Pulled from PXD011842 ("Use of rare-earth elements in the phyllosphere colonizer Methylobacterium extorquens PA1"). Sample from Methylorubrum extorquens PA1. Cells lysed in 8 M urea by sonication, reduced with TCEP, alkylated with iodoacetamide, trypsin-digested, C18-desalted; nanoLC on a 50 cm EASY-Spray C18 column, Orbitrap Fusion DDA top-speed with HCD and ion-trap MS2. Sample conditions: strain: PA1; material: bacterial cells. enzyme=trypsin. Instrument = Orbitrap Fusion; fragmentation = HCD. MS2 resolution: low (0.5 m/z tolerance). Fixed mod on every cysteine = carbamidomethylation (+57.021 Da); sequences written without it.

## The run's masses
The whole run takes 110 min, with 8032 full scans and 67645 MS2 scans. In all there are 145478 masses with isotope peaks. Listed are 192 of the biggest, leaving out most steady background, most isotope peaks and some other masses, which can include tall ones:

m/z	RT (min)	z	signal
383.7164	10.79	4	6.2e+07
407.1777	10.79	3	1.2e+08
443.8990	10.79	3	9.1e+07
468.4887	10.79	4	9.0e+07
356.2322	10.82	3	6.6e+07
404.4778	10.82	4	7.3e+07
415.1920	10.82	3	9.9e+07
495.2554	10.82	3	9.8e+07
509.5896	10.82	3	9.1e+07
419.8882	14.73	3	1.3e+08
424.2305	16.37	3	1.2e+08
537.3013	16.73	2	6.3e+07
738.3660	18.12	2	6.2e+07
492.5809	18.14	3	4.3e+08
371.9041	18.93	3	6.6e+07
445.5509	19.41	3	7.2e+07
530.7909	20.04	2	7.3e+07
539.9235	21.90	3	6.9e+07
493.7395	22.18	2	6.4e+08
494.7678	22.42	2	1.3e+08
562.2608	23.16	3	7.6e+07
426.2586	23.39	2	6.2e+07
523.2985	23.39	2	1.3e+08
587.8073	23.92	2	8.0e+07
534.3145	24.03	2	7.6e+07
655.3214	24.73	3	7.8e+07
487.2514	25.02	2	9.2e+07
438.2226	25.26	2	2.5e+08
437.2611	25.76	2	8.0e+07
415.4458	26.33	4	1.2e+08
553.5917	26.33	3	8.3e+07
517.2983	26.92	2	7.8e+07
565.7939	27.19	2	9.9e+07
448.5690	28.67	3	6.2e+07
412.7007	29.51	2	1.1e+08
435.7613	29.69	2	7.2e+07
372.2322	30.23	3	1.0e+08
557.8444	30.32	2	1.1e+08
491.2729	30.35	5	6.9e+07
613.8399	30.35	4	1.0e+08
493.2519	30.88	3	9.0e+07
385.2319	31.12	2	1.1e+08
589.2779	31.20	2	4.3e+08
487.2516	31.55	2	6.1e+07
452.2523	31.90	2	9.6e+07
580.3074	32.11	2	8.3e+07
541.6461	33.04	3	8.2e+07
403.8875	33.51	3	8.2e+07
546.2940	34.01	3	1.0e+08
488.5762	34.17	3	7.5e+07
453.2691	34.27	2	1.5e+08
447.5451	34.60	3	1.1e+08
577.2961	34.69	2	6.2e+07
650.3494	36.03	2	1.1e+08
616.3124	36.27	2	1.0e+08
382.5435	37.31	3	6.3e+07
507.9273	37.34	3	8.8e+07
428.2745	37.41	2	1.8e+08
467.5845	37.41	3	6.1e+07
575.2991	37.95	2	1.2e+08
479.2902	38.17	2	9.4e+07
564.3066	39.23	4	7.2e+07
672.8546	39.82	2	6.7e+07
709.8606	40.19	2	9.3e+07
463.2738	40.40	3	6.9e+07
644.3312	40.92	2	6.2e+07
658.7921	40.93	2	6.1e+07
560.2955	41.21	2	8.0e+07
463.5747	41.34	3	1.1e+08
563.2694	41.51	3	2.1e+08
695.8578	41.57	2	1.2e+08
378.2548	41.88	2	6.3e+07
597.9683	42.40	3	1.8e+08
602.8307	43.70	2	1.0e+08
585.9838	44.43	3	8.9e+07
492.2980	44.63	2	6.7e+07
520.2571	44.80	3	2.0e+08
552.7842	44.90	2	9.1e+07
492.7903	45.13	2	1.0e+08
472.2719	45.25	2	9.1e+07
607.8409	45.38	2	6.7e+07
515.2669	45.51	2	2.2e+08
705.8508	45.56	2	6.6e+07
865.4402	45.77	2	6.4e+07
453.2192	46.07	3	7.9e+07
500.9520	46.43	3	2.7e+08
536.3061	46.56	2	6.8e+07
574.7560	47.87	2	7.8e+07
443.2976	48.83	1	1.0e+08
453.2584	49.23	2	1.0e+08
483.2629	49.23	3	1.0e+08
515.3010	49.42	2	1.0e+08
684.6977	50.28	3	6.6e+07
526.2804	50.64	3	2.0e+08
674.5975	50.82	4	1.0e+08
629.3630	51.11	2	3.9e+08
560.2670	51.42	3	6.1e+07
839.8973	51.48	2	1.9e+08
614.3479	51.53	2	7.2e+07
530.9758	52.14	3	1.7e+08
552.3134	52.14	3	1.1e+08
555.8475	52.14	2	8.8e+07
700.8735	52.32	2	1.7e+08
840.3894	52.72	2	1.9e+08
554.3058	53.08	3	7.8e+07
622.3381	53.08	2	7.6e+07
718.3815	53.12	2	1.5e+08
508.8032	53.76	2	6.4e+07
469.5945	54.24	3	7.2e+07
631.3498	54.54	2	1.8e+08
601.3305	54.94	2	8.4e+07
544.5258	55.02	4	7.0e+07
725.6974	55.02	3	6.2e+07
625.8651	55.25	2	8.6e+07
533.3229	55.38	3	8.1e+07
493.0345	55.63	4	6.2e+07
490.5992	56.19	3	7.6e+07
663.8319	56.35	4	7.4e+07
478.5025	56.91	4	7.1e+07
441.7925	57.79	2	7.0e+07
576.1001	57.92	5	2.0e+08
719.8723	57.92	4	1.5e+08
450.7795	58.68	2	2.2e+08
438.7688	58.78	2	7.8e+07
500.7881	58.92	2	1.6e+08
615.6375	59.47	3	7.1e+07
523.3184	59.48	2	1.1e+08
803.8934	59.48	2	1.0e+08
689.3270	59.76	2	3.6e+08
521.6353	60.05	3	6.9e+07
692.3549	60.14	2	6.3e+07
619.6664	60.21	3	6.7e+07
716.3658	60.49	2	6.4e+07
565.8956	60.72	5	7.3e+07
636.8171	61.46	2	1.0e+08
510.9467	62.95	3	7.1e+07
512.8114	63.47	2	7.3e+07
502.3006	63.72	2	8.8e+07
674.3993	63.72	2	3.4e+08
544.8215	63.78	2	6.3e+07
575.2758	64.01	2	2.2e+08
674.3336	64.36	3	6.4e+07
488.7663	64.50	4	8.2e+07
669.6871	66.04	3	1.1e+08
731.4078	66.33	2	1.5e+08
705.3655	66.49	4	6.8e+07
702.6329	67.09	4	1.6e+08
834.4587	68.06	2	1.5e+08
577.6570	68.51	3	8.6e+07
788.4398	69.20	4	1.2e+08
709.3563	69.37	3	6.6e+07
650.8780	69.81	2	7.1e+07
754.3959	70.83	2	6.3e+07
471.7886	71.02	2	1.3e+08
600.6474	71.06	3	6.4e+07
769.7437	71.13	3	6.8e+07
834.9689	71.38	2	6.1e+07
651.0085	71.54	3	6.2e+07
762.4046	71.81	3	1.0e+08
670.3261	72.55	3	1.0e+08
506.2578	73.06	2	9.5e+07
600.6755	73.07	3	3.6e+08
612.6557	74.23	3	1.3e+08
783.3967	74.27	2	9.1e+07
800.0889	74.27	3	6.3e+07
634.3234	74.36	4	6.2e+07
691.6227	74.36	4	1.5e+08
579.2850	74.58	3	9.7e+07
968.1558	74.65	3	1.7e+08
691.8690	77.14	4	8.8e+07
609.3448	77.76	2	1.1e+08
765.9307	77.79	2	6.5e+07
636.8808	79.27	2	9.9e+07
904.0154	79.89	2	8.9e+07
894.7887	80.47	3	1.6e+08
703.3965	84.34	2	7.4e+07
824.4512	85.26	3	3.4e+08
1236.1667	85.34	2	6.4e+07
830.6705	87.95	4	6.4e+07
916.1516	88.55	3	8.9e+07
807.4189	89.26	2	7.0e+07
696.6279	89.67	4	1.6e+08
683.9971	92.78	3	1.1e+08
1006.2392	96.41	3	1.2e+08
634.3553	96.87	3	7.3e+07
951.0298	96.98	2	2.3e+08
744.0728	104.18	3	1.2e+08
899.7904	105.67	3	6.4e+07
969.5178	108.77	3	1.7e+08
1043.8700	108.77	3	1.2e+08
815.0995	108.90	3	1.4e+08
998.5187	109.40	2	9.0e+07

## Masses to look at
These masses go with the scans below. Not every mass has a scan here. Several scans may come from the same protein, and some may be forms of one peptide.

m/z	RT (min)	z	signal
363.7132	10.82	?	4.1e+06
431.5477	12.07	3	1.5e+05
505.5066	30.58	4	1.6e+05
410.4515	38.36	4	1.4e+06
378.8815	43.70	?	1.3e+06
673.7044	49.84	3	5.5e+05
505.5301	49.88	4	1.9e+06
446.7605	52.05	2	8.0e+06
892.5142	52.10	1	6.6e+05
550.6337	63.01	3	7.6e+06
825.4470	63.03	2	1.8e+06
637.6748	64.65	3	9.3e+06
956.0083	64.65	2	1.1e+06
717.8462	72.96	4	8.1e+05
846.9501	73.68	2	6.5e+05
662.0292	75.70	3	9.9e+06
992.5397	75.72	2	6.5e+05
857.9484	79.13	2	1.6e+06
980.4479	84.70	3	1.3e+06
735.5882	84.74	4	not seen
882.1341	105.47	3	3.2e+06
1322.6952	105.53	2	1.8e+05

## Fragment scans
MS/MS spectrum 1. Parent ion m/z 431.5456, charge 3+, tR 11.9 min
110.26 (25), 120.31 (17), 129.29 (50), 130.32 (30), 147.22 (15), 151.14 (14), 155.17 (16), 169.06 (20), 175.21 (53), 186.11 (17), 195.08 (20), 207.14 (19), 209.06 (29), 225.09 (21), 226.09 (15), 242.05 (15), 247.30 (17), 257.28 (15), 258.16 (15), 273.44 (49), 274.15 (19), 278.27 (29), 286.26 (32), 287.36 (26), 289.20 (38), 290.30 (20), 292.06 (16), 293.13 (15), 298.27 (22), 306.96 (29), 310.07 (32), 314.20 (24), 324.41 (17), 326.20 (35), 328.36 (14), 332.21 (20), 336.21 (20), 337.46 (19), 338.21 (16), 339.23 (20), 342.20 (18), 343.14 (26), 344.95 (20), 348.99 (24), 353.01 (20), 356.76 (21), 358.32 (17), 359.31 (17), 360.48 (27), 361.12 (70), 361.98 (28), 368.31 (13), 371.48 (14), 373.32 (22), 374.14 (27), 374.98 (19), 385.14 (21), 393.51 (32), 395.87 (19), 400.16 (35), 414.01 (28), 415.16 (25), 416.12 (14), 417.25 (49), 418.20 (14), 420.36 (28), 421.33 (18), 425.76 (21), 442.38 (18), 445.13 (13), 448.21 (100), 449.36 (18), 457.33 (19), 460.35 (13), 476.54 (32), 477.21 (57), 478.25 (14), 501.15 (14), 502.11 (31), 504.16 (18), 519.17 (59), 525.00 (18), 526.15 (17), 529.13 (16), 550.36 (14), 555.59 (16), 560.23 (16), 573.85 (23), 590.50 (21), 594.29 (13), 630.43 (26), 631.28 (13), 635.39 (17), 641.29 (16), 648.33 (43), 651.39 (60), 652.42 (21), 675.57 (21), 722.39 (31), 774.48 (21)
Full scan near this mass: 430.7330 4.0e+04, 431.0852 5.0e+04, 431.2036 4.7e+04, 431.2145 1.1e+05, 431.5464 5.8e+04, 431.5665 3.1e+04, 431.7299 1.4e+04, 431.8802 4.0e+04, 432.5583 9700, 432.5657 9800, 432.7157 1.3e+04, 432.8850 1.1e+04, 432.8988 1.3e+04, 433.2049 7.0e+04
Fragment ions: [(175.21, "y1"), (361.12, "y3"), (448.21, "y4"), (519.17, "y5"), (648.33, "y6"), (186.11, "b2"), (477.21, "b5"), (502.11, "b11²⁺"), (343.14, "y3-H2O"), (169.06, "b2-NH3"), (449.36, "y4 isotope"), (478.25, "b5 isotope")]
ID: GKGYAPAEASADR - 99%
From: 1-deoxy-D-xylulose-5-phosphate synthase (dxs, A0AAX3WFW9, Methylorubrum extorquens)

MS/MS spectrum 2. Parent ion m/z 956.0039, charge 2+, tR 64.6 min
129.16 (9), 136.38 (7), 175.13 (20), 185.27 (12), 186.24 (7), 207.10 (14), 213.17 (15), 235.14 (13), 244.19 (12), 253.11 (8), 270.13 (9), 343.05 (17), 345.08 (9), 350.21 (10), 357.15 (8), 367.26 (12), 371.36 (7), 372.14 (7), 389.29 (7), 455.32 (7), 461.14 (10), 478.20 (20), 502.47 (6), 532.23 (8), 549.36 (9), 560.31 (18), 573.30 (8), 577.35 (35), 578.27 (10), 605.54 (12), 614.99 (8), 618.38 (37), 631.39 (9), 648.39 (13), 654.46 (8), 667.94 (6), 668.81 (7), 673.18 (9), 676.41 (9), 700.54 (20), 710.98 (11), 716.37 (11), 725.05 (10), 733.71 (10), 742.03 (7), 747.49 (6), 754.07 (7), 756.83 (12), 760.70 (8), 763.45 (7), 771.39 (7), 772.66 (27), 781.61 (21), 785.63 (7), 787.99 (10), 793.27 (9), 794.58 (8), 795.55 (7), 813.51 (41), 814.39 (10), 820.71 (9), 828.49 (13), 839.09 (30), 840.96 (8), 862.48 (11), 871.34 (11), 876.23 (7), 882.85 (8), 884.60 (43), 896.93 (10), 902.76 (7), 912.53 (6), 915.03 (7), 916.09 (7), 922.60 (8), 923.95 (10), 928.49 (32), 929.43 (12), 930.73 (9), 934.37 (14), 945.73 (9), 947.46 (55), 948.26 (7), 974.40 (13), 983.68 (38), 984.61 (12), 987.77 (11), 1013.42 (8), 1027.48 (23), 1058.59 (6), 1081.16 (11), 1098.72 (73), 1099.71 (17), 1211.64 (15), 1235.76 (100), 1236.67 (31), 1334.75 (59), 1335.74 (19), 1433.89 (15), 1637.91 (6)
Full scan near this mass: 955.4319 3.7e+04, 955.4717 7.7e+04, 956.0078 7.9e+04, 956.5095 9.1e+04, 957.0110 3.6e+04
Fragment ions: [(175.13, "y1"), (700.54, "y6"), (884.60, "y8"), (983.68, "y9"), (1098.72, "y10"), (1235.76, "y11"), (618.38, "y11²⁺"), (1334.75, "y12"), (667.94, "y12²⁺"), (1433.89, "y13"), (781.61, "y14²⁺"), (839.09, "y15²⁺"), (235.14, "b2"), (350.21, "b3"), (478.20, "b4"), (577.35, "b5"), (676.41, "b6"), (928.49, "b8"), (1027.48, "b9"), (1211.64, "b11"), (1637.91, "b15"), (772.66, "y14-H2O²⁺"), (461.14, "b4-NH3"), (560.31, "b5-NH3"), (207.10, "a2"), (549.36, "a5"), (648.39, "a6"), (813.51, "b7 or y7"), (947.46, "precursor-H2O²⁺"), (578.27, "b5 isotope"), (929.43, "b8 isotope"), (984.61, "y9 isotope"), (1099.71, "y10 isotope"), (1236.67, "y11 isotope"), (1335.74, "y12 isotope")]
ID: AYDQVVHDVALQNLAVR - 99%
From: a variant or close relative of 1-deoxy-D-xylulose-5-phosphate synthase (dxs, A0AAX3WFW9, Methylorubrum extorquens)

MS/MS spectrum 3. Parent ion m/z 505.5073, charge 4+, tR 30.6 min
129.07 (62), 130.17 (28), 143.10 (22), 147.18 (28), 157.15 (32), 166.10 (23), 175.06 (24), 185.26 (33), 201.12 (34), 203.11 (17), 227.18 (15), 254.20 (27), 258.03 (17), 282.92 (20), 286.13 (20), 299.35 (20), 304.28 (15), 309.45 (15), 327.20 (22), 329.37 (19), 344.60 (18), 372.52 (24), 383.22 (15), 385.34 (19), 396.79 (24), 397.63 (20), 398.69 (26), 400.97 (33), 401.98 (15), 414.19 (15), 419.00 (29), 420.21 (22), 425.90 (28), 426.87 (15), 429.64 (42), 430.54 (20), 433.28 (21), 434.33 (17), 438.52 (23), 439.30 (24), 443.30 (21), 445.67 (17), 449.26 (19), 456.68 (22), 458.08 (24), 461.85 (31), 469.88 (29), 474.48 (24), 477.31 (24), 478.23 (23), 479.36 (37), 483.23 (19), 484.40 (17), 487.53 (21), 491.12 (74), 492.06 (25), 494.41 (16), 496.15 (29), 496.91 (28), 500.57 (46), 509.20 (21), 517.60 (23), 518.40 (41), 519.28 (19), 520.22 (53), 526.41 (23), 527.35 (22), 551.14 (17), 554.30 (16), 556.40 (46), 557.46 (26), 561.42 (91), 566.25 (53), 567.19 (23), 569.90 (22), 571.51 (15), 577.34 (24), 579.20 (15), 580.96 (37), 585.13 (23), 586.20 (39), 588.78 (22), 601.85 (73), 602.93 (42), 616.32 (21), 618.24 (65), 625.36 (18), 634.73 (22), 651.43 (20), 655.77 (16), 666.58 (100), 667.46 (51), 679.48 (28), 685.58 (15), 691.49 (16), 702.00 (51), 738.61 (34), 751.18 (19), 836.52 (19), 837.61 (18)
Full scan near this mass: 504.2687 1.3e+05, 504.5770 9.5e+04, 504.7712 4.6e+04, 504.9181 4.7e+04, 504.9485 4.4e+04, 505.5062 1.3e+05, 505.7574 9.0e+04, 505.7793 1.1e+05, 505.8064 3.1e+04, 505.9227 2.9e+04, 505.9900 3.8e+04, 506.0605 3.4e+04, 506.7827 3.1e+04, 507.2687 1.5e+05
Fragment ions: [(147.18, "y1"), (566.25, "y10²⁺"), (601.85, "y11²⁺"), (666.58, "y12²⁺"), (702.00, "y13²⁺"), (286.13, "b3"), (449.26, "b4"), (520.22, "b5"), (129.07, "y1-H2O"), (201.12, "a2")]
ID: [+43.0058]-GKGYAPAEASADRYHGVVK - 85%
From: 1-deoxy-D-xylulose-5-phosphate synthase (dxs, A0AAX3WFW9, Methylorubrum extorquens)

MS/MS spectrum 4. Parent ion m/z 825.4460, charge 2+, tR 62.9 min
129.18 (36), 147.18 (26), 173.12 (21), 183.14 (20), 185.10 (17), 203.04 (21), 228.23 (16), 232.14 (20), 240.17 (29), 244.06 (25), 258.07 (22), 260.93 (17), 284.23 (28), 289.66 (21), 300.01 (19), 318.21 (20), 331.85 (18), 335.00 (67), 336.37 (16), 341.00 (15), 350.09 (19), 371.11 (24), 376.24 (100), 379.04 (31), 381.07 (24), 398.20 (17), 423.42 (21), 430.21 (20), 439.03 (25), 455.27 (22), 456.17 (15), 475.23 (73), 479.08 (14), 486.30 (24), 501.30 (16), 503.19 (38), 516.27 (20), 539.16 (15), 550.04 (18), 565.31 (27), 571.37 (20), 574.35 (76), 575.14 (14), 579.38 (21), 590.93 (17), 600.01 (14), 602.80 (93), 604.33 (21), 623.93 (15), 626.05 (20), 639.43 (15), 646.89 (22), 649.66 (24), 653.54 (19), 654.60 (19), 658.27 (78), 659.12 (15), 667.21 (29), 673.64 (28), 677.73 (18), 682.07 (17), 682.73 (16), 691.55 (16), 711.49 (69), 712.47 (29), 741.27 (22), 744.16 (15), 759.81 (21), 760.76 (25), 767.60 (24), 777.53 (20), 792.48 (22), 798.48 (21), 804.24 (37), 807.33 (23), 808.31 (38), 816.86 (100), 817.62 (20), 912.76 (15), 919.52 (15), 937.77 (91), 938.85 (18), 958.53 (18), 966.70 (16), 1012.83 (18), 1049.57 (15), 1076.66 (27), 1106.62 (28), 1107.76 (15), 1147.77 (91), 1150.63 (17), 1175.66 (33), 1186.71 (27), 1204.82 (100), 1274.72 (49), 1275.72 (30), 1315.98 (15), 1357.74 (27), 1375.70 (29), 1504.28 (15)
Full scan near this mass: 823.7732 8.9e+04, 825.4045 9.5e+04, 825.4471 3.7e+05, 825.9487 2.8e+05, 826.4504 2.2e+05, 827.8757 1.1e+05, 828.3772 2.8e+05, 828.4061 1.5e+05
Fragment ions: [(147.18, "y1"), (376.24, "y3"), (574.35, "y5"), (711.49, "y6"), (937.77, "y8"), (1147.77, "y10"), (1204.82, "y11"), (602.80, "y11²⁺"), (203.04, "b2"), (318.21, "b3"), (503.19, "b5"), (1076.66, "b10"), (1175.66, "b11"), (1274.72, "b12"), (1375.70, "b13"), (129.18, "y1-H2O"), (185.10, "b2-H2O"), (1357.74, "b13-H2O"), (798.48, "a8"), (475.23, "y4 or a5"), (816.86, "precursor-H2O²⁺"), (712.47, "y6 isotope"), (938.85, "y8 isotope"), (1275.72, "b12 isotope")]
ID: DSDQGPILLHVVTQK - 99%
From: 1-deoxy-D-xylulose-5-phosphate synthase (dxs, A0AAX3WFW9, Methylorubrum extorquens)

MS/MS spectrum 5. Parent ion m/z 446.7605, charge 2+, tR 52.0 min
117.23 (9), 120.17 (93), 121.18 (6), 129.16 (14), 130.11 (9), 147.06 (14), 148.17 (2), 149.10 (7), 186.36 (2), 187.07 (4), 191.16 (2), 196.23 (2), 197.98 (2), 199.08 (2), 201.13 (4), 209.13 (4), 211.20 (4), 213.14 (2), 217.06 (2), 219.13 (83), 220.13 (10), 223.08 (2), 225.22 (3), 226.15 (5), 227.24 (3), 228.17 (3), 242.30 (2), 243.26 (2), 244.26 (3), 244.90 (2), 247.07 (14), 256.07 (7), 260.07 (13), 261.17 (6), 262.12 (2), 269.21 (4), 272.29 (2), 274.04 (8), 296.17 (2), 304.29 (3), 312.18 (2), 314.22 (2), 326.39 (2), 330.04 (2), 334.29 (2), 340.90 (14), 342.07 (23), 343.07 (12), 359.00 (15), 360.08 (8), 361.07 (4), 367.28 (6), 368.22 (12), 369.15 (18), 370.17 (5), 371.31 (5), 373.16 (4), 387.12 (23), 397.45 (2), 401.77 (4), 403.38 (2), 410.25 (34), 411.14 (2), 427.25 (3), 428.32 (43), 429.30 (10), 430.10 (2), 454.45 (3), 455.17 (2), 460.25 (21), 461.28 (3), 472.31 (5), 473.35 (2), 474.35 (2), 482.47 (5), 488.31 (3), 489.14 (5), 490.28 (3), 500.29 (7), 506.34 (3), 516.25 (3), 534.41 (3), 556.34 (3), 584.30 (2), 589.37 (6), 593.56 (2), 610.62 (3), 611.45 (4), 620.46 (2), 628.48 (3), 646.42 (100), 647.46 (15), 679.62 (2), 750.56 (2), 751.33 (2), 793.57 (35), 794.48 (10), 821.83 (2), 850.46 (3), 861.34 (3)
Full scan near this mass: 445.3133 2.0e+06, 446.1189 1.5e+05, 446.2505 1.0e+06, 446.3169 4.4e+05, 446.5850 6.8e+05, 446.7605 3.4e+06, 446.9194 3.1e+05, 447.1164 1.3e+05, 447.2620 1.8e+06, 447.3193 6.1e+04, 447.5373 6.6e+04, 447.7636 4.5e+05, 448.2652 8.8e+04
Fragment ions: [(147.06, "y1"), (260.07, "y2"), (373.16, "y3"), (460.25, "y4"), (589.37, "y5"), (646.42, "y6"), (793.57, "y7"), (247.07, "b2"), (129.16, "y1-H2O"), (219.13, "a2"), (120.17, "immonium F"), (461.28, "y4 isotope"), (647.46, "y6 isotope"), (794.48, "y7 isotope")]
ID: VFGESLIK - 99%
From: 1-deoxy-D-xylulose-5-phosphate synthase (dxs, A0AAX3WFW9, Methylorubrum extorquens)

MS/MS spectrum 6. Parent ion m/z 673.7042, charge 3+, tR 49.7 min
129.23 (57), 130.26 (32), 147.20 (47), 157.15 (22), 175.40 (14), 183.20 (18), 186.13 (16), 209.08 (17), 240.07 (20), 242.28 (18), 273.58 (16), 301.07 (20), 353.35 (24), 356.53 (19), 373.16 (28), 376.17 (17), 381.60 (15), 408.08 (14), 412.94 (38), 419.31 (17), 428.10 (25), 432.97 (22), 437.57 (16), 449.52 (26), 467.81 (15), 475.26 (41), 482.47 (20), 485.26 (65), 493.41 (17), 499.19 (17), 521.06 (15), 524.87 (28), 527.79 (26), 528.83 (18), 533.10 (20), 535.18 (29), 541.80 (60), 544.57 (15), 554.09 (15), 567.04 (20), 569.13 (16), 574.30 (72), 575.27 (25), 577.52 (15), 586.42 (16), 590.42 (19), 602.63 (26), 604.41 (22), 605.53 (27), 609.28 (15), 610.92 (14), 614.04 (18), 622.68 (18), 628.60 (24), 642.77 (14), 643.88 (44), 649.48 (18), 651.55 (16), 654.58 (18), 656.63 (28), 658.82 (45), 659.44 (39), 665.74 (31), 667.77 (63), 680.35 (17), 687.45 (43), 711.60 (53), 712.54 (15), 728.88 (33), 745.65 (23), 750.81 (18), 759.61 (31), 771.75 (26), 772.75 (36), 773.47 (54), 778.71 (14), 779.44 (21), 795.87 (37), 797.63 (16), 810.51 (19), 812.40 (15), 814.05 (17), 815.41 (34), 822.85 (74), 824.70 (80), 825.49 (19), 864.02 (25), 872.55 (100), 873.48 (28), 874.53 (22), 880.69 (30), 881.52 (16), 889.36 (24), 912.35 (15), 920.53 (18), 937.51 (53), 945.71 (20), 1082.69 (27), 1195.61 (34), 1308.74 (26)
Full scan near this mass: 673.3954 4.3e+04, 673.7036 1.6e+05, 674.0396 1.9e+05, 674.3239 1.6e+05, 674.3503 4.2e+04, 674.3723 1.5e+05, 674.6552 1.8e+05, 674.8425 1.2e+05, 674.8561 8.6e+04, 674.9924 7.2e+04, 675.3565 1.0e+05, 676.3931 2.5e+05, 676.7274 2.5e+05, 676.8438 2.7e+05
Relative to scan 4, the neutral mass is about 369.21 Da heavier. Recurring here: scan 4's y1, y3, y5, y6 and y8. Shifted by that mass: that scan's b3 to 687.45 (b6 here), b5 to 872.55 (b8 here).
Fragment ions: [(147.20, "y1"), (376.17, "y3"), (475.26, "y4"), (574.30, "y5"), (711.60, "y6"), (824.70, "y7"), (412.94, "y7²⁺"), (937.51, "y8"), (687.45, "b6"), (815.41, "b7"), (872.55, "b8"), (1082.69, "b10"), (541.80, "b10²⁺"), (1195.61, "b11"), (1308.74, "b12"), (772.75, "b14²⁺"), (822.85, "b15²⁺"), (129.23, "y1-H2O"), (485.26, "b4 or b9²⁺"), (667.77, "precursor-H2O³⁺"), (575.27, "y5 isotope"), (712.54, "y6 isotope"), (873.48, "b8 isotope")]
ID: NVRDSDQGPILLHVVTQK - 99%
From: 1-deoxy-D-xylulose-5-phosphate synthase (dxs, A0AAX3WFW9, Methylorubrum extorquens)

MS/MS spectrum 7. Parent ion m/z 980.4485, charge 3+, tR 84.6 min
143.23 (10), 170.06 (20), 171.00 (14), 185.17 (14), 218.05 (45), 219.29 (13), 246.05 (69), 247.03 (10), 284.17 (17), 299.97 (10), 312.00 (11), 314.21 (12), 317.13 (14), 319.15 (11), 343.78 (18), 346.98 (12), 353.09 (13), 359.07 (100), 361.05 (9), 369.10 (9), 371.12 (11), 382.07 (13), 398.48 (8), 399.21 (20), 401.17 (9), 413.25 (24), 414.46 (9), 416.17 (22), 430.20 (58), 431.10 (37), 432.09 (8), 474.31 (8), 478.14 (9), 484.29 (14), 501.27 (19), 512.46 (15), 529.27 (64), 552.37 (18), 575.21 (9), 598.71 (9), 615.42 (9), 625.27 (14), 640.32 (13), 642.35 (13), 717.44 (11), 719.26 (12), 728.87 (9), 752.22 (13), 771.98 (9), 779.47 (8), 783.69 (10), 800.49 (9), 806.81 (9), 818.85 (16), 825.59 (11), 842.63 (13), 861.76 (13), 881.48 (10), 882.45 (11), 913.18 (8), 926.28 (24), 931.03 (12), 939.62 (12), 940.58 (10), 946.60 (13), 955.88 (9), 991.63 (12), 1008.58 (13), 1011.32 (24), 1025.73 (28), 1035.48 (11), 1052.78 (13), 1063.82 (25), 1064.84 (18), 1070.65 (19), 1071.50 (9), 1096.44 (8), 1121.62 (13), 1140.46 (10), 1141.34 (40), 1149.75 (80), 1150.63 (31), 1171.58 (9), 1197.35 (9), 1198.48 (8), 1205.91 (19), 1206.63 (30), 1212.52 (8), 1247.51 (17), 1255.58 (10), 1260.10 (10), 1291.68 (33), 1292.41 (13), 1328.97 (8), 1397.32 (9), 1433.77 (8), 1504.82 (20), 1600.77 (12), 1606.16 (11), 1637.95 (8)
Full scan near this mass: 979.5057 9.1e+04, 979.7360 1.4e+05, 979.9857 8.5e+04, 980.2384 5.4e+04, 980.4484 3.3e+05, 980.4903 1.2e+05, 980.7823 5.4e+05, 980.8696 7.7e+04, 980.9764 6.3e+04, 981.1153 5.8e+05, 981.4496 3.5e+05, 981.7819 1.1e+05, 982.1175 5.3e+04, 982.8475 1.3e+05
Fragment ions: [(399.21, "y3"), (512.46, "y4"), (640.32, "y6"), (825.59, "y8"), (939.62, "y9"), (1070.65, "y10"), (1433.77, "y13"), (717.44, "y13²⁺"), (1504.82, "y14"), (818.85, "y15²⁺"), (882.45, "y17²⁺"), (991.63, "y19²⁺"), (1063.82, "y21²⁺"), (1149.75, "y23²⁺"), (1255.58, "y25²⁺"), (246.05, "b2"), (359.07, "b3"), (430.20, "b4"), (529.27, "b5"), (642.35, "b6"), (1247.51, "b13"), (625.27, "b6-NH3"), (218.05, "a2"), (413.25, "b4-NH3 or y8²⁺"), (926.28, "y18²⁺ or b19-H2O²⁺"), (1141.34, "y11 or b23-H2O²⁺")]
ID: NMIAVIGDGSMSAGMAYEAMNNAGALHSR - 99%
From: 1-deoxy-D-xylulose-5-phosphate synthase (dxs, A0AAX3WFW9, Methylorubrum extorquens)

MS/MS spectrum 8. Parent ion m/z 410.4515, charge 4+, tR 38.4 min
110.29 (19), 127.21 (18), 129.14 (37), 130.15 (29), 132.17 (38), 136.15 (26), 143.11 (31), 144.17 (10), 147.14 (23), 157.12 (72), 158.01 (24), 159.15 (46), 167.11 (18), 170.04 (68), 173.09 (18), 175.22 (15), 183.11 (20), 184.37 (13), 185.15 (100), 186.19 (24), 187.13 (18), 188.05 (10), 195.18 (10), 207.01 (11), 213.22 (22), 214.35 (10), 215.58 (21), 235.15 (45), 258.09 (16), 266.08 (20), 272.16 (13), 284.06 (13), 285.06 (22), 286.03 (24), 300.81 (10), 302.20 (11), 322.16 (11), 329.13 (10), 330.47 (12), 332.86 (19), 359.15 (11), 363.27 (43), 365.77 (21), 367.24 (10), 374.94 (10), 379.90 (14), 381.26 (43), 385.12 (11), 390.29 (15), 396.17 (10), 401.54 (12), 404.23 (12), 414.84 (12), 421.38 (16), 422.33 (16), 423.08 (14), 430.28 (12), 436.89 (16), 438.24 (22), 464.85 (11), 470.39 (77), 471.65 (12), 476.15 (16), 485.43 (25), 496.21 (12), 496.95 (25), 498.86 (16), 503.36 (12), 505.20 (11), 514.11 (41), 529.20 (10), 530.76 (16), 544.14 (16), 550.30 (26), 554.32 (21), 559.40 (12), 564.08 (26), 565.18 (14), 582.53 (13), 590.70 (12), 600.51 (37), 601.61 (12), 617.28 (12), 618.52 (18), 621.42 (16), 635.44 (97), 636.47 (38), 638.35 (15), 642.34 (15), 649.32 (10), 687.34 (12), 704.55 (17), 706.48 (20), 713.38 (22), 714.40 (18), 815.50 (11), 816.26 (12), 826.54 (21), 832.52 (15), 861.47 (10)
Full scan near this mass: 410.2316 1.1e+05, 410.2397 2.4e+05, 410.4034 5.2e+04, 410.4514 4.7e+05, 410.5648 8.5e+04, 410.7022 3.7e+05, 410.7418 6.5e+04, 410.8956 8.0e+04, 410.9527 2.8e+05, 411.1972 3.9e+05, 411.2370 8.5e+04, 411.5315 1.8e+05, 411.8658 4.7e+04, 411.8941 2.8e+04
Fragment ions: [(147.14, "y1"), (284.06, "y2"), (381.26, "y3"), (832.52, "y6"), (485.43, "y7²⁺"), (213.22, "b2"), (404.23, "b7²⁺"), (129.14, "y1-H2O"), (363.27, "y3-H2O"), (185.15, "a2"), (514.11, "y8²⁺ or b4"), (110.29, "immonium H"), (136.15, "immonium Y"), (159.15, "immonium W")]
ID: IVWDVGHQCYPHK - 99%
From: 1-deoxy-D-xylulose-5-phosphate synthase (dxs, A0AAX3WFW9, Methylorubrum extorquens)

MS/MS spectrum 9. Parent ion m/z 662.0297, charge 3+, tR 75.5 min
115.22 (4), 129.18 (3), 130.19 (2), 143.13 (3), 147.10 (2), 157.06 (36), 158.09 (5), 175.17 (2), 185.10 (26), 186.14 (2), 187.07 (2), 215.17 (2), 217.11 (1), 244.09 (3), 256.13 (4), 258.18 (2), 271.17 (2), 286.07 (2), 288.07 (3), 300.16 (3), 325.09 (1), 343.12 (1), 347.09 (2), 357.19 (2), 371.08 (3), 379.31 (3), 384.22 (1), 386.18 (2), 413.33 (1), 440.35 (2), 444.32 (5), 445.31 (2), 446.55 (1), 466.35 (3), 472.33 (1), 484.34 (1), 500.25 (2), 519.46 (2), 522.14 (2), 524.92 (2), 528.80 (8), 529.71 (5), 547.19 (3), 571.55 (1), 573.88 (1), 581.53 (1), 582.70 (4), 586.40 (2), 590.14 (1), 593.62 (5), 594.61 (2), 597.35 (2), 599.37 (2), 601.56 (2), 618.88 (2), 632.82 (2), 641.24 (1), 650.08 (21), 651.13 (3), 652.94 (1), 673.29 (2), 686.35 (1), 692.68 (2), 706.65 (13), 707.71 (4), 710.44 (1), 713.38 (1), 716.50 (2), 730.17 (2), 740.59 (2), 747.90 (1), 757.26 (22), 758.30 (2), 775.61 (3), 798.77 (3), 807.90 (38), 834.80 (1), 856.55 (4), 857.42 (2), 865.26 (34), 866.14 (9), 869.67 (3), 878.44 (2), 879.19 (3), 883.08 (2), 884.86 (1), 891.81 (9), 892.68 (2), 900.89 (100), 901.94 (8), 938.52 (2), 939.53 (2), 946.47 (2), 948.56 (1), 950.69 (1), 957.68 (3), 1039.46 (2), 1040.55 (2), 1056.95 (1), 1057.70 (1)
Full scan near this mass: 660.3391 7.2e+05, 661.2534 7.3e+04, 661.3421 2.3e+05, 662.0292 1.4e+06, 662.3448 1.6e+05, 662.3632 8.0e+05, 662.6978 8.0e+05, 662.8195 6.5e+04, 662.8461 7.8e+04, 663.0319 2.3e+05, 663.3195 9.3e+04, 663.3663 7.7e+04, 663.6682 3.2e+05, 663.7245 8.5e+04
Fragment ions: [(175.17, "y1"), (288.07, "y2"), (444.32, "y3"), (379.31, "y6²⁺"), (528.80, "y9²⁺"), (650.08, "y11²⁺"), (706.65, "y12²⁺"), (807.90, "y14²⁺"), (865.26, "y15²⁺"), (900.89, "y16²⁺"), (185.10, "b2"), (256.13, "b3"), (371.08, "b4"), (157.06, "a2 or y1-H2O"), (757.26, "y6 or y13²⁺"), (891.81, "y16-H2O²⁺ or y16-NH3²⁺"), (445.31, "y3 isotope")]
ID: ALADTTILEGLETPDRLR - 99%
From: 1-deoxy-D-xylulose-5-phosphate synthase (dxs, A0AAX3WFW9, Methylorubrum extorquens)

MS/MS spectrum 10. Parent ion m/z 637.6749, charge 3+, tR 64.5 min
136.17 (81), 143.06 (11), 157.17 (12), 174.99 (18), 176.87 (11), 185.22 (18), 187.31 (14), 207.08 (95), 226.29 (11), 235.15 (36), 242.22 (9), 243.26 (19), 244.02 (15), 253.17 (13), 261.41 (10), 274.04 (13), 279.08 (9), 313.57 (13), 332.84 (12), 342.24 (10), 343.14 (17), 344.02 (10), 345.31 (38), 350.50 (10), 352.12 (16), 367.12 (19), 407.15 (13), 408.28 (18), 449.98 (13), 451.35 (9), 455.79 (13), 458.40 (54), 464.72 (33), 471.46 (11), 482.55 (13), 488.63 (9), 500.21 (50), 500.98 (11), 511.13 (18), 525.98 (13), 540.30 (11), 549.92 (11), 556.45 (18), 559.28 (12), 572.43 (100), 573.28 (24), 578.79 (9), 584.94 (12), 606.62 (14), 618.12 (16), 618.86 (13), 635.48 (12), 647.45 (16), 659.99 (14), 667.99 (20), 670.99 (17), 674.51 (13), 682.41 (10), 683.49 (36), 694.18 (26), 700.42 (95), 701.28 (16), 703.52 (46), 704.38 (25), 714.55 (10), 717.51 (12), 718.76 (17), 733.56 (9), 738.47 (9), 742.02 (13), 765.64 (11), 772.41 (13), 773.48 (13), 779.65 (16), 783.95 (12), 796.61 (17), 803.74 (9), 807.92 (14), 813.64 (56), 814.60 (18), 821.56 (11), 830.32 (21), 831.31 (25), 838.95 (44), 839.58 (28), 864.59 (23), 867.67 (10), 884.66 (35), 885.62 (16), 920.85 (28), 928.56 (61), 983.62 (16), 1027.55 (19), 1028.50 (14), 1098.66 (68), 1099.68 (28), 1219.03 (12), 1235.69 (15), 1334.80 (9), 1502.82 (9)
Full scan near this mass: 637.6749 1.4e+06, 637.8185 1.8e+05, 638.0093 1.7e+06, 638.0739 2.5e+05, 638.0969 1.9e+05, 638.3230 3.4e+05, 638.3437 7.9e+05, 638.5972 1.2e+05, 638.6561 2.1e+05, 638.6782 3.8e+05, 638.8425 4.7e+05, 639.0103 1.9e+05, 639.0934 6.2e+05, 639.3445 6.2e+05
The same neutral mass as scan 2, at another charge and at about the same time. Recurring here: scan 2's y6, y8, y9, y10, y11, y12, y12²⁺ and y15²⁺.
Fragment ions: [(345.31, "y3"), (458.40, "y4"), (572.43, "y5"), (700.42, "y6"), (813.64, "y7"), (884.66, "y8"), (983.62, "y9"), (1098.66, "y10"), (1235.69, "y11"), (1334.80, "y12"), (667.99, "y12²⁺"), (717.51, "y13²⁺"), (838.95, "y15²⁺"), (920.85, "y16²⁺"), (235.15, "b2"), (928.56, "b8"), (464.72, "b8²⁺"), (1027.55, "b9"), (606.62, "b11²⁺"), (783.95, "b14²⁺"), (157.17, "y1-H2O"), (683.49, "y6-NH3"), (559.28, "b5-H2O"), (455.79, "b8-H2O²⁺"), (207.08, "a2"), (549.92, "y10²⁺ or b10²⁺"), (136.17, "immonium Y"), (573.28, "y5 isotope"), (701.28, "y6 isotope"), (814.60, "y7 isotope"), (885.62, "y8 isotope"), (1028.50, "b9 isotope"), (1099.68, "y10 isotope")]
ID: AYDQVVHDVALQNLAVR - 99%
From: a variant or close relative of 1-deoxy-D-xylulose-5-phosphate synthase (dxs, A0AAX3WFW9, Methylorubrum extorquens)

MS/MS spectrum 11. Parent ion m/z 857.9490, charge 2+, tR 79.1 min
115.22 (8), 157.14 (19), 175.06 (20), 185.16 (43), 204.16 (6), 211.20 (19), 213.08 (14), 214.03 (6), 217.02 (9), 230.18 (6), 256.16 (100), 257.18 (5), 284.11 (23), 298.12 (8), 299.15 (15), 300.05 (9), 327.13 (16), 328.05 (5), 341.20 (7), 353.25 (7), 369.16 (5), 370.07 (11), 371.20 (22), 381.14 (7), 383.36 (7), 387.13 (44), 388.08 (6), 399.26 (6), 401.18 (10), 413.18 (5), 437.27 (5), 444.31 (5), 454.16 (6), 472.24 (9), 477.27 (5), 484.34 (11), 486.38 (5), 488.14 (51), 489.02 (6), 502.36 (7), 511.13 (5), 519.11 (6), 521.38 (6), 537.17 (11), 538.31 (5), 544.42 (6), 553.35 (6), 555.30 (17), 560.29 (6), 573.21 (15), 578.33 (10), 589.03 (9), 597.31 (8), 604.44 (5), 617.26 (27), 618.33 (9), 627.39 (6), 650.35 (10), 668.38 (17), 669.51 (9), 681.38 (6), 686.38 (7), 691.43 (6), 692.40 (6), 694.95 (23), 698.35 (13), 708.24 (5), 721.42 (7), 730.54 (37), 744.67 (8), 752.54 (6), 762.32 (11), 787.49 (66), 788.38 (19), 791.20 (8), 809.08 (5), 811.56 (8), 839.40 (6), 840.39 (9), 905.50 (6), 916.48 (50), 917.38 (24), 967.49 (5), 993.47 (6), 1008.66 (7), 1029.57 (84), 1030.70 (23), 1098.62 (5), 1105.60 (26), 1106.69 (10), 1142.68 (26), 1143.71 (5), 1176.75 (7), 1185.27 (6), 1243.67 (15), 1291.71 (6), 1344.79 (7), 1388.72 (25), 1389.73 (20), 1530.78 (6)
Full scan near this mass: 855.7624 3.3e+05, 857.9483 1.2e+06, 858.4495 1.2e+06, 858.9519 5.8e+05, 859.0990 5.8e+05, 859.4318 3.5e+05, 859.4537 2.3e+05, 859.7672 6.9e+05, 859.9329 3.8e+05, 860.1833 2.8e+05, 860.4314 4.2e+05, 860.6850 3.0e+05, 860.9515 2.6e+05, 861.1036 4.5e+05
Relative to scan 9, the neutral mass is about 269.18 Da lighter. Shared peaks include scan 9's b2, b3, b4 and y1.
Fragment ions: [(175.06, "y1"), (387.13, "y3"), (488.14, "y4"), (617.26, "y5"), (787.49, "y7"), (916.48, "y8"), (1029.57, "y9"), (1142.68, "y10"), (1243.67, "y11"), (1344.79, "y12"), (1530.78, "y14"), (185.16, "b2"), (256.16, "b3"), (371.20, "b4"), (472.24, "b5"), (573.21, "b6"), (686.38, "b7"), (1098.62, "b11"), (369.16, "y3-H2O"), (370.07, "y3-NH3"), (353.25, "b4-H2O"), (454.16, "b5-H2O"), (555.30, "b6-H2O"), (668.38, "b7-H2O"), (967.49, "b10-H2O"), (444.31, "a5"), (157.14, "a2 or y1-H2O"), (730.54, "y6 or y13²⁺"), (388.08, "y3 isotope"), (489.02, "y4 isotope"), (618.33, "y5 isotope"), (669.51, "b7-H2O isotope"), (788.38, "y7 isotope"), (917.38, "y8 isotope"), (1030.70, "y9 isotope"), (1143.71, "y10 isotope")]
ID: ALADTTILEGLETPDR - 99%
From: 1-deoxy-D-xylulose-5-phosphate synthase (dxs, A0AAX3WFW9, Methylorubrum extorquens)

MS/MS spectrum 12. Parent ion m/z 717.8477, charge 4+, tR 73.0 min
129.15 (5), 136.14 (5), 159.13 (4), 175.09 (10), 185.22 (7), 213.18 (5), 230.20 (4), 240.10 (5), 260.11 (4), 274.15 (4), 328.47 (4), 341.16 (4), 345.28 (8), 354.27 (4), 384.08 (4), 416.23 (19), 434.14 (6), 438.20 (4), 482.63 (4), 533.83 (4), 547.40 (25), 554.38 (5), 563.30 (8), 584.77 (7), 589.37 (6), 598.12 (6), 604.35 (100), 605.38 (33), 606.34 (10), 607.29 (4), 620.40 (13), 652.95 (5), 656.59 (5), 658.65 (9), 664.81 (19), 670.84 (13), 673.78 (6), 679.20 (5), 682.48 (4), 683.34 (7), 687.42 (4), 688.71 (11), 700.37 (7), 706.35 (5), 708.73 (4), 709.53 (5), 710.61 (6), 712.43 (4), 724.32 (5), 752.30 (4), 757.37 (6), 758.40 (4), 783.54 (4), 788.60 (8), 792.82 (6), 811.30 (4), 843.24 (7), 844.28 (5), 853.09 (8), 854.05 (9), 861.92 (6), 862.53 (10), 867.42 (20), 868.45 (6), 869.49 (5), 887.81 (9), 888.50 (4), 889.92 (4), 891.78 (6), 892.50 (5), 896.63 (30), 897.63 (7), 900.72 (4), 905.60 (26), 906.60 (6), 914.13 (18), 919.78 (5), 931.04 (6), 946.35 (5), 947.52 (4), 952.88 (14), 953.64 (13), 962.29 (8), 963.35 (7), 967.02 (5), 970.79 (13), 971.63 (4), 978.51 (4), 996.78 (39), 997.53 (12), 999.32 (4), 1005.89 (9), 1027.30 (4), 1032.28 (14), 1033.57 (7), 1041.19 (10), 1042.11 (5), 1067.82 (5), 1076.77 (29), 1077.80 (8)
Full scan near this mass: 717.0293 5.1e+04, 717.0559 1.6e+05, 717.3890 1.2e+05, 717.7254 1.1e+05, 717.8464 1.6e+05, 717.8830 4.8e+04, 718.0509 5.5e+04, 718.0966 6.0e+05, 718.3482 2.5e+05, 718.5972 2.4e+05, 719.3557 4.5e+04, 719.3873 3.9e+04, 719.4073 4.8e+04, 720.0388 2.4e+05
Fragment ions: [(175.09, "y1"), (416.23, "y4"), (547.40, "y5"), (604.35, "y6"), (788.60, "y8"), (589.37, "b5"), (752.30, "b6"), (867.42, "b7"), (620.40, "b11²⁺"), (905.60, "b17²⁺"), (962.29, "b18²⁺"), (1005.89, "b19²⁺"), (670.84, "b19³⁺"), (1041.19, "b20²⁺"), (1076.77, "b21²⁺"), (896.63, "b17-H2O²⁺"), (996.78, "b19-H2O²⁺"), (1032.28, "b20-H2O²⁺"), (129.15, "a1"), (952.88, "y20²⁺ or b18-H2O²⁺"), (136.14, "immonium Y"), (605.38, "y6 isotope"), (868.45, "b7 isotope")]
ID: RSESEYDPFGAAHSSTSISAALGMAVAR - 99%
From: 1-deoxy-D-xylulose-5-phosphate synthase (dxs, A0AAX3WFW9, Methylorubrum extorquens)

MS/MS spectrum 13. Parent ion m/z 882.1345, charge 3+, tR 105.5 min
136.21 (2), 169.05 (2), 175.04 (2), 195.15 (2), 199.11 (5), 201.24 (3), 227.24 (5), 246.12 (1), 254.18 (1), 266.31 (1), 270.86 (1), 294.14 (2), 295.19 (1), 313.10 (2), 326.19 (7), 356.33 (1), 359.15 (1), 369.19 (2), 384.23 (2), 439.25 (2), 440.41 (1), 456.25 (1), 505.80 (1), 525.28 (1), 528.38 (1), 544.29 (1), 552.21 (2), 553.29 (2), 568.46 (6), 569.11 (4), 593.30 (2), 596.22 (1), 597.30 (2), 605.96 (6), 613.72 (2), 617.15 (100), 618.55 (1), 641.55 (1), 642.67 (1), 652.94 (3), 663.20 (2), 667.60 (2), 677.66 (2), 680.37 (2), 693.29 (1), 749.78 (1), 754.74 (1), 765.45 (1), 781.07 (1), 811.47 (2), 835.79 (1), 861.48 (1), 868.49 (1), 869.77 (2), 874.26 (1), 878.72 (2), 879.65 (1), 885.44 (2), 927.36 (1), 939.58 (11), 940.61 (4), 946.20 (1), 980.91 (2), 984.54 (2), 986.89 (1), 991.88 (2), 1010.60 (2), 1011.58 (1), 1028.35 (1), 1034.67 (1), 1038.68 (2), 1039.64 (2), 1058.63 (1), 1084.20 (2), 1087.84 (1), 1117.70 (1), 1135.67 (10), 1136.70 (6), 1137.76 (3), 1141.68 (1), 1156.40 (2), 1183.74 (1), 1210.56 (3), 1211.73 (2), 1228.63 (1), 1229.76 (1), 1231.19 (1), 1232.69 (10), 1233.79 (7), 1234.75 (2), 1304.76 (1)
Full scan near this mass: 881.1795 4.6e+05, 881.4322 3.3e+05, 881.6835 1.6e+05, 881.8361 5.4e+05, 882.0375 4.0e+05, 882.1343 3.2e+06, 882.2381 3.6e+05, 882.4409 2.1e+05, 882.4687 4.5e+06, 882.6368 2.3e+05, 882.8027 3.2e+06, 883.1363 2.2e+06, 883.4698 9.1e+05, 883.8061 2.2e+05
Fragment ions: [(593.30, "y5"), (680.37, "y6"), (939.58, "y9"), (1135.67, "y11"), (568.46, "y11²⁺"), (1232.69, "y12"), (617.15, "y12²⁺"), (227.24, "b2"), (326.19, "b3"), (439.25, "b4"), (1210.56, "b11-H2O"), (199.11, "a2"), (940.61, "y9 isotope"), (1136.70, "y11 isotope"), (1211.73, "b11-H2O isotope"), (1233.79, "y12 isotope")]
ID: LIVILNDNDMSIAPPVGAMSAYLAR - 99%
From: 1-deoxy-D-xylulose-5-phosphate synthase (dxs, A0AAX3WFW9, Methylorubrum extorquens)

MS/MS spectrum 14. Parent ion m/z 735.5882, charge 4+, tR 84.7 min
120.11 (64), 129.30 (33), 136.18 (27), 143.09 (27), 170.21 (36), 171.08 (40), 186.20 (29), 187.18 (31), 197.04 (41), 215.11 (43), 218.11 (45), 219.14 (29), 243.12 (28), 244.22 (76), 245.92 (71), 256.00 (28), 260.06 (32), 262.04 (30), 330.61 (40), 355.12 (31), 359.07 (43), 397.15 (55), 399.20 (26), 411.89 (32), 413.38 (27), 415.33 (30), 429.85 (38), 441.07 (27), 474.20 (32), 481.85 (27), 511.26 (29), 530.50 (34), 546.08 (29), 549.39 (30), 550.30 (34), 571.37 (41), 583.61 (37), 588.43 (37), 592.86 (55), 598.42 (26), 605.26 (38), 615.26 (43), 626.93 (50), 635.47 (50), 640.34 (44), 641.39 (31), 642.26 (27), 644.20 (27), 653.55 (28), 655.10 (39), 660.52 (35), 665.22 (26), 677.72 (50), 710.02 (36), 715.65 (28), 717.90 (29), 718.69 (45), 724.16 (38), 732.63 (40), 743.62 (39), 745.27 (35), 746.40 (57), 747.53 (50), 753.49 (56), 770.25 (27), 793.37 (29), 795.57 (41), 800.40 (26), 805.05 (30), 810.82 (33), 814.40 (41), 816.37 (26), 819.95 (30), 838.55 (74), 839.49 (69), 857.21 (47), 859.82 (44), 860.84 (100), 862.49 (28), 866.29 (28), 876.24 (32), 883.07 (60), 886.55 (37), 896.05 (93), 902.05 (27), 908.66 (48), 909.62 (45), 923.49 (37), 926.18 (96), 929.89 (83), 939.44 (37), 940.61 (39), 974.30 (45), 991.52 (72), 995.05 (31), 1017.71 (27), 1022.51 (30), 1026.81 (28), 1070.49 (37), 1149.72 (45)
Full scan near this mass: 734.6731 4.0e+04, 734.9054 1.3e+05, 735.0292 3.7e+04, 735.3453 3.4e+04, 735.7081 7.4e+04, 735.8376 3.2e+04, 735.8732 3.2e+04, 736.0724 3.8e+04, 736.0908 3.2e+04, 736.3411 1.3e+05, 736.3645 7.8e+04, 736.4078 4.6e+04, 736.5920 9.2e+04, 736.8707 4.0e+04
Same neutral mass as scan 7, at another charge and at about the same time. Shared peaks include scan 7's b3, y3, y6, y9, y10, y19²⁺ and y23²⁺.
Fragment ions: [(262.04, "y2"), (399.20, "y3"), (640.34, "y6"), (939.44, "y9"), (1070.49, "y10"), (546.08, "y15³⁺"), (926.18, "y18²⁺"), (991.52, "y19²⁺"), (1149.72, "y23²⁺"), (359.07, "b3"), (814.40, "b8"), (718.69, "b15²⁺"), (511.26, "b5-H2O"), (218.11, "a2"), (413.38, "y8²⁺ or b4-NH3"), (136.18, "immonium Y")]
ID: NMIAVIGDGSMSAGMAYEAMNNAGALHSR - 99%
From: 1-deoxy-D-xylulose-5-phosphate synthase (dxs, A0AAX3WFW9, Methylorubrum extorquens)

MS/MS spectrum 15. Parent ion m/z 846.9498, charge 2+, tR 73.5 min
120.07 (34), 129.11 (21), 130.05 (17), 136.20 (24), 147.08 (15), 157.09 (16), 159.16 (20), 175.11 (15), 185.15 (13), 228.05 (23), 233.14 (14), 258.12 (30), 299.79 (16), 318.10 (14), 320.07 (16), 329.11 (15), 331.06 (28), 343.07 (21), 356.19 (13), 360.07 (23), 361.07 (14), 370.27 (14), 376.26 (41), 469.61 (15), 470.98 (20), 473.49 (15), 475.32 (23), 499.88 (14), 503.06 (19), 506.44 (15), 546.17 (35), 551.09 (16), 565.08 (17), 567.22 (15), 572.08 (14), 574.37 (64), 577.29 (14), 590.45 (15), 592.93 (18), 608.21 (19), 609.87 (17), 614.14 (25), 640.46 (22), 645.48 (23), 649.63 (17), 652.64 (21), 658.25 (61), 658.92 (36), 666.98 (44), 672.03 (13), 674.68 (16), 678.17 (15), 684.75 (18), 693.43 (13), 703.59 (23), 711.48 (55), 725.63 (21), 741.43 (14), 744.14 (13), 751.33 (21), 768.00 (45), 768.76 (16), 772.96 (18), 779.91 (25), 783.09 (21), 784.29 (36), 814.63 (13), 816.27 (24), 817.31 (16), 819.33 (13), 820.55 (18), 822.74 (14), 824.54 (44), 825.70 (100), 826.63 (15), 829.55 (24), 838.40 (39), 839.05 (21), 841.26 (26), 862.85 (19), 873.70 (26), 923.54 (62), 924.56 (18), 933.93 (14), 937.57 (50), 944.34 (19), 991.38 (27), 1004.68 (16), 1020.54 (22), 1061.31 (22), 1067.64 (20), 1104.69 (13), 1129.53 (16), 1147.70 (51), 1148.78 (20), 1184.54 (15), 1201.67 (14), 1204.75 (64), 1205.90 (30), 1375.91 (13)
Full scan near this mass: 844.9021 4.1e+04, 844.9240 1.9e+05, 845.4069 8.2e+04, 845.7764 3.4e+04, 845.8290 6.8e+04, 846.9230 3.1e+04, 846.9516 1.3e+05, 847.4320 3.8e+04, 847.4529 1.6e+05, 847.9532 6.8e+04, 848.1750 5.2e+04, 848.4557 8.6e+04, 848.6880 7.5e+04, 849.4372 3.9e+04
Compared with scan 4, the neutral mass is about 43.01 Da heavier. Shared peaks include that scan's y1, y3, y5, y6, y8, y10 and y11. Shifted by that mass: scan 4's b3 to 361.07, b5 to 546.17.
Fragment ions: [(147.08, "y1"), (376.26, "y3"), (475.32, "y4"), (574.37, "y5"), (711.48, "y6"), (824.54, "y7"), (937.57, "y8"), (1147.70, "y10"), (1204.75, "y11"), (666.98, "y12²⁺"), (768.00, "y14²⁺"), (159.16, "b1"), (361.07, "b3"), (546.17, "b5"), (129.11, "y1-H2O"), (258.12, "y2-NH3"), (693.43, "y6-H2O"), (228.05, "b2-H2O"), (343.07, "b3-H2O"), (1148.78, "y10 isotope"), (1205.90, "y11 isotope")]
ID: [+43.0058]-DSDQGPILLHVVTQK - 90%
From: 1-deoxy-D-xylulose-5-phosphate synthase (dxs, A0AAX3WFW9, Methylorubrum extorquens)

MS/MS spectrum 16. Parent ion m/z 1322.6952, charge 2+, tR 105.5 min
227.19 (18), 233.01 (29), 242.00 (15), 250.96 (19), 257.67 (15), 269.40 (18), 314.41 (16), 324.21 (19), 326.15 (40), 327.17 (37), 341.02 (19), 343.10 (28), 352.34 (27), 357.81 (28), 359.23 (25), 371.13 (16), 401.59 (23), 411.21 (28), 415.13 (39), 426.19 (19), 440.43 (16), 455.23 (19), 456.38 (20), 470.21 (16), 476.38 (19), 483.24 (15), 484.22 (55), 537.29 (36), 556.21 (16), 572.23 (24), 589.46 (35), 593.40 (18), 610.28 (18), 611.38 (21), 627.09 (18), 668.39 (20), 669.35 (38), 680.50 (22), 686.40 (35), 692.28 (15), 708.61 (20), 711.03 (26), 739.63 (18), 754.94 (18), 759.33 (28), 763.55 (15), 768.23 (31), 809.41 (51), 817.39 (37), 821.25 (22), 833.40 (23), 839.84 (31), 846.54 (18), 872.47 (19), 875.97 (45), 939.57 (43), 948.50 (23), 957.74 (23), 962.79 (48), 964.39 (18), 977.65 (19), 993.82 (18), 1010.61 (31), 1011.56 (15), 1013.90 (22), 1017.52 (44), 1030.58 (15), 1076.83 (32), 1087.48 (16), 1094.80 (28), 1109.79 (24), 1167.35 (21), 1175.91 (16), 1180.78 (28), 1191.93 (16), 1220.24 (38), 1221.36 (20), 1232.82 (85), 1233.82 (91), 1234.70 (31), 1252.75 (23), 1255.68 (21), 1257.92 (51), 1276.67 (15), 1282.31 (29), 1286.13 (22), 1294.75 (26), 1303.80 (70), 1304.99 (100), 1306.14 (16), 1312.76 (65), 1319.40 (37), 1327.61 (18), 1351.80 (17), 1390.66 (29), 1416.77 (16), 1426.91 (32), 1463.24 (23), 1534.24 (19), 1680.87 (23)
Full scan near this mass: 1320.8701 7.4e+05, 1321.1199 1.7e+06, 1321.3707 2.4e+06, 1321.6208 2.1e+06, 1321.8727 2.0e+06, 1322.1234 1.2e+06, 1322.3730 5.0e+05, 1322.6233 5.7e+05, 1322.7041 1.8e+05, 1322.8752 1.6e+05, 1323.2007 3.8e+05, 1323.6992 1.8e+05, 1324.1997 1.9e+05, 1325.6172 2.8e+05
The same neutral mass as scan 13, in a different charge state and at about the same time. The peaks in common include that scan's b2, b3, y5, y6, y9 and y12.
Fragment ions: [(359.23, "y3"), (593.40, "y5"), (680.50, "y6"), (939.57, "y9"), (1232.82, "y12"), (1303.80, "y13"), (1416.77, "y14"), (227.19, "b2"), (326.15, "b3"), (1010.61, "b9"), (763.55, "b7-H2O"), (1011.56, "b9 isotope")]
ID: LIVILNDNDMSIAPPVGAMSAYLAR - 90%
From: 1-deoxy-D-xylulose-5-phosphate synthase (dxs, A0AAX3WFW9, Methylorubrum extorquens)

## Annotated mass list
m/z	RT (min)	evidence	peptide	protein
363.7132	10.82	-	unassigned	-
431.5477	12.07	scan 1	GKGYAPAEASADR	dxs
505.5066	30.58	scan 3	[+43.0058]-GKGYAPAEASADRYHGVVK	dxs
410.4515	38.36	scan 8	IVWDVGHQCYPHK	dxs
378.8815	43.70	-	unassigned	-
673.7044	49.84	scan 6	NVRDSDQGPILLHVVTQK	dxs
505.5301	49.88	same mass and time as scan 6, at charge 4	NVRDSDQGPILLHVVTQK	dxs
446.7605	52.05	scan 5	VFGESLIK	dxs
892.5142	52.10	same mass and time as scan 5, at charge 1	VFGESLIK	dxs
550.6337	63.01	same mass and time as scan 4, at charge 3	DSDQGPILLHVVTQK	dxs
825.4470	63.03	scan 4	DSDQGPILLHVVTQK	dxs
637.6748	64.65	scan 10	AYDQVVHDVALQNLAVR	a variant or close relative of dxs
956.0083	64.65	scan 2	AYDQVVHDVALQNLAVR	a variant or close relative of dxs
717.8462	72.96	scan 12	RSESEYDPFGAAHSSTSISAALGMAVAR	dxs
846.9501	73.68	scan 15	[+43.0058]-DSDQGPILLHVVTQK	dxs
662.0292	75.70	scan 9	ALADTTILEGLETPDRLR	dxs
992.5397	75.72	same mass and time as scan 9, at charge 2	ALADTTILEGLETPDRLR	dxs
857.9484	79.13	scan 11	ALADTTILEGLETPDR	dxs
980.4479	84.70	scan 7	NMIAVIGDGSMSAGMAYEAMNNAGALHSR	dxs
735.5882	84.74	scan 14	NMIAVIGDGSMSAGMAYEAMNNAGALHSR	dxs
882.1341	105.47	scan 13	LIVILNDNDMSIAPPVGAMSAYLAR	dxs
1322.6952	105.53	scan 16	LIVILNDNDMSIAPPVGAMSAYLAR	dxs

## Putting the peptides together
- Scans 1, 2, 3, 4, 5, 6, 7, 8, 9, 10, 11, 12, 13, 14, 15 and 16: 12 peptides of 1-deoxy-D-xylulose-5-phosphate synthase (dxs, A0AAX3WFW9, Methylorubrum extorquens) or of its close relatives.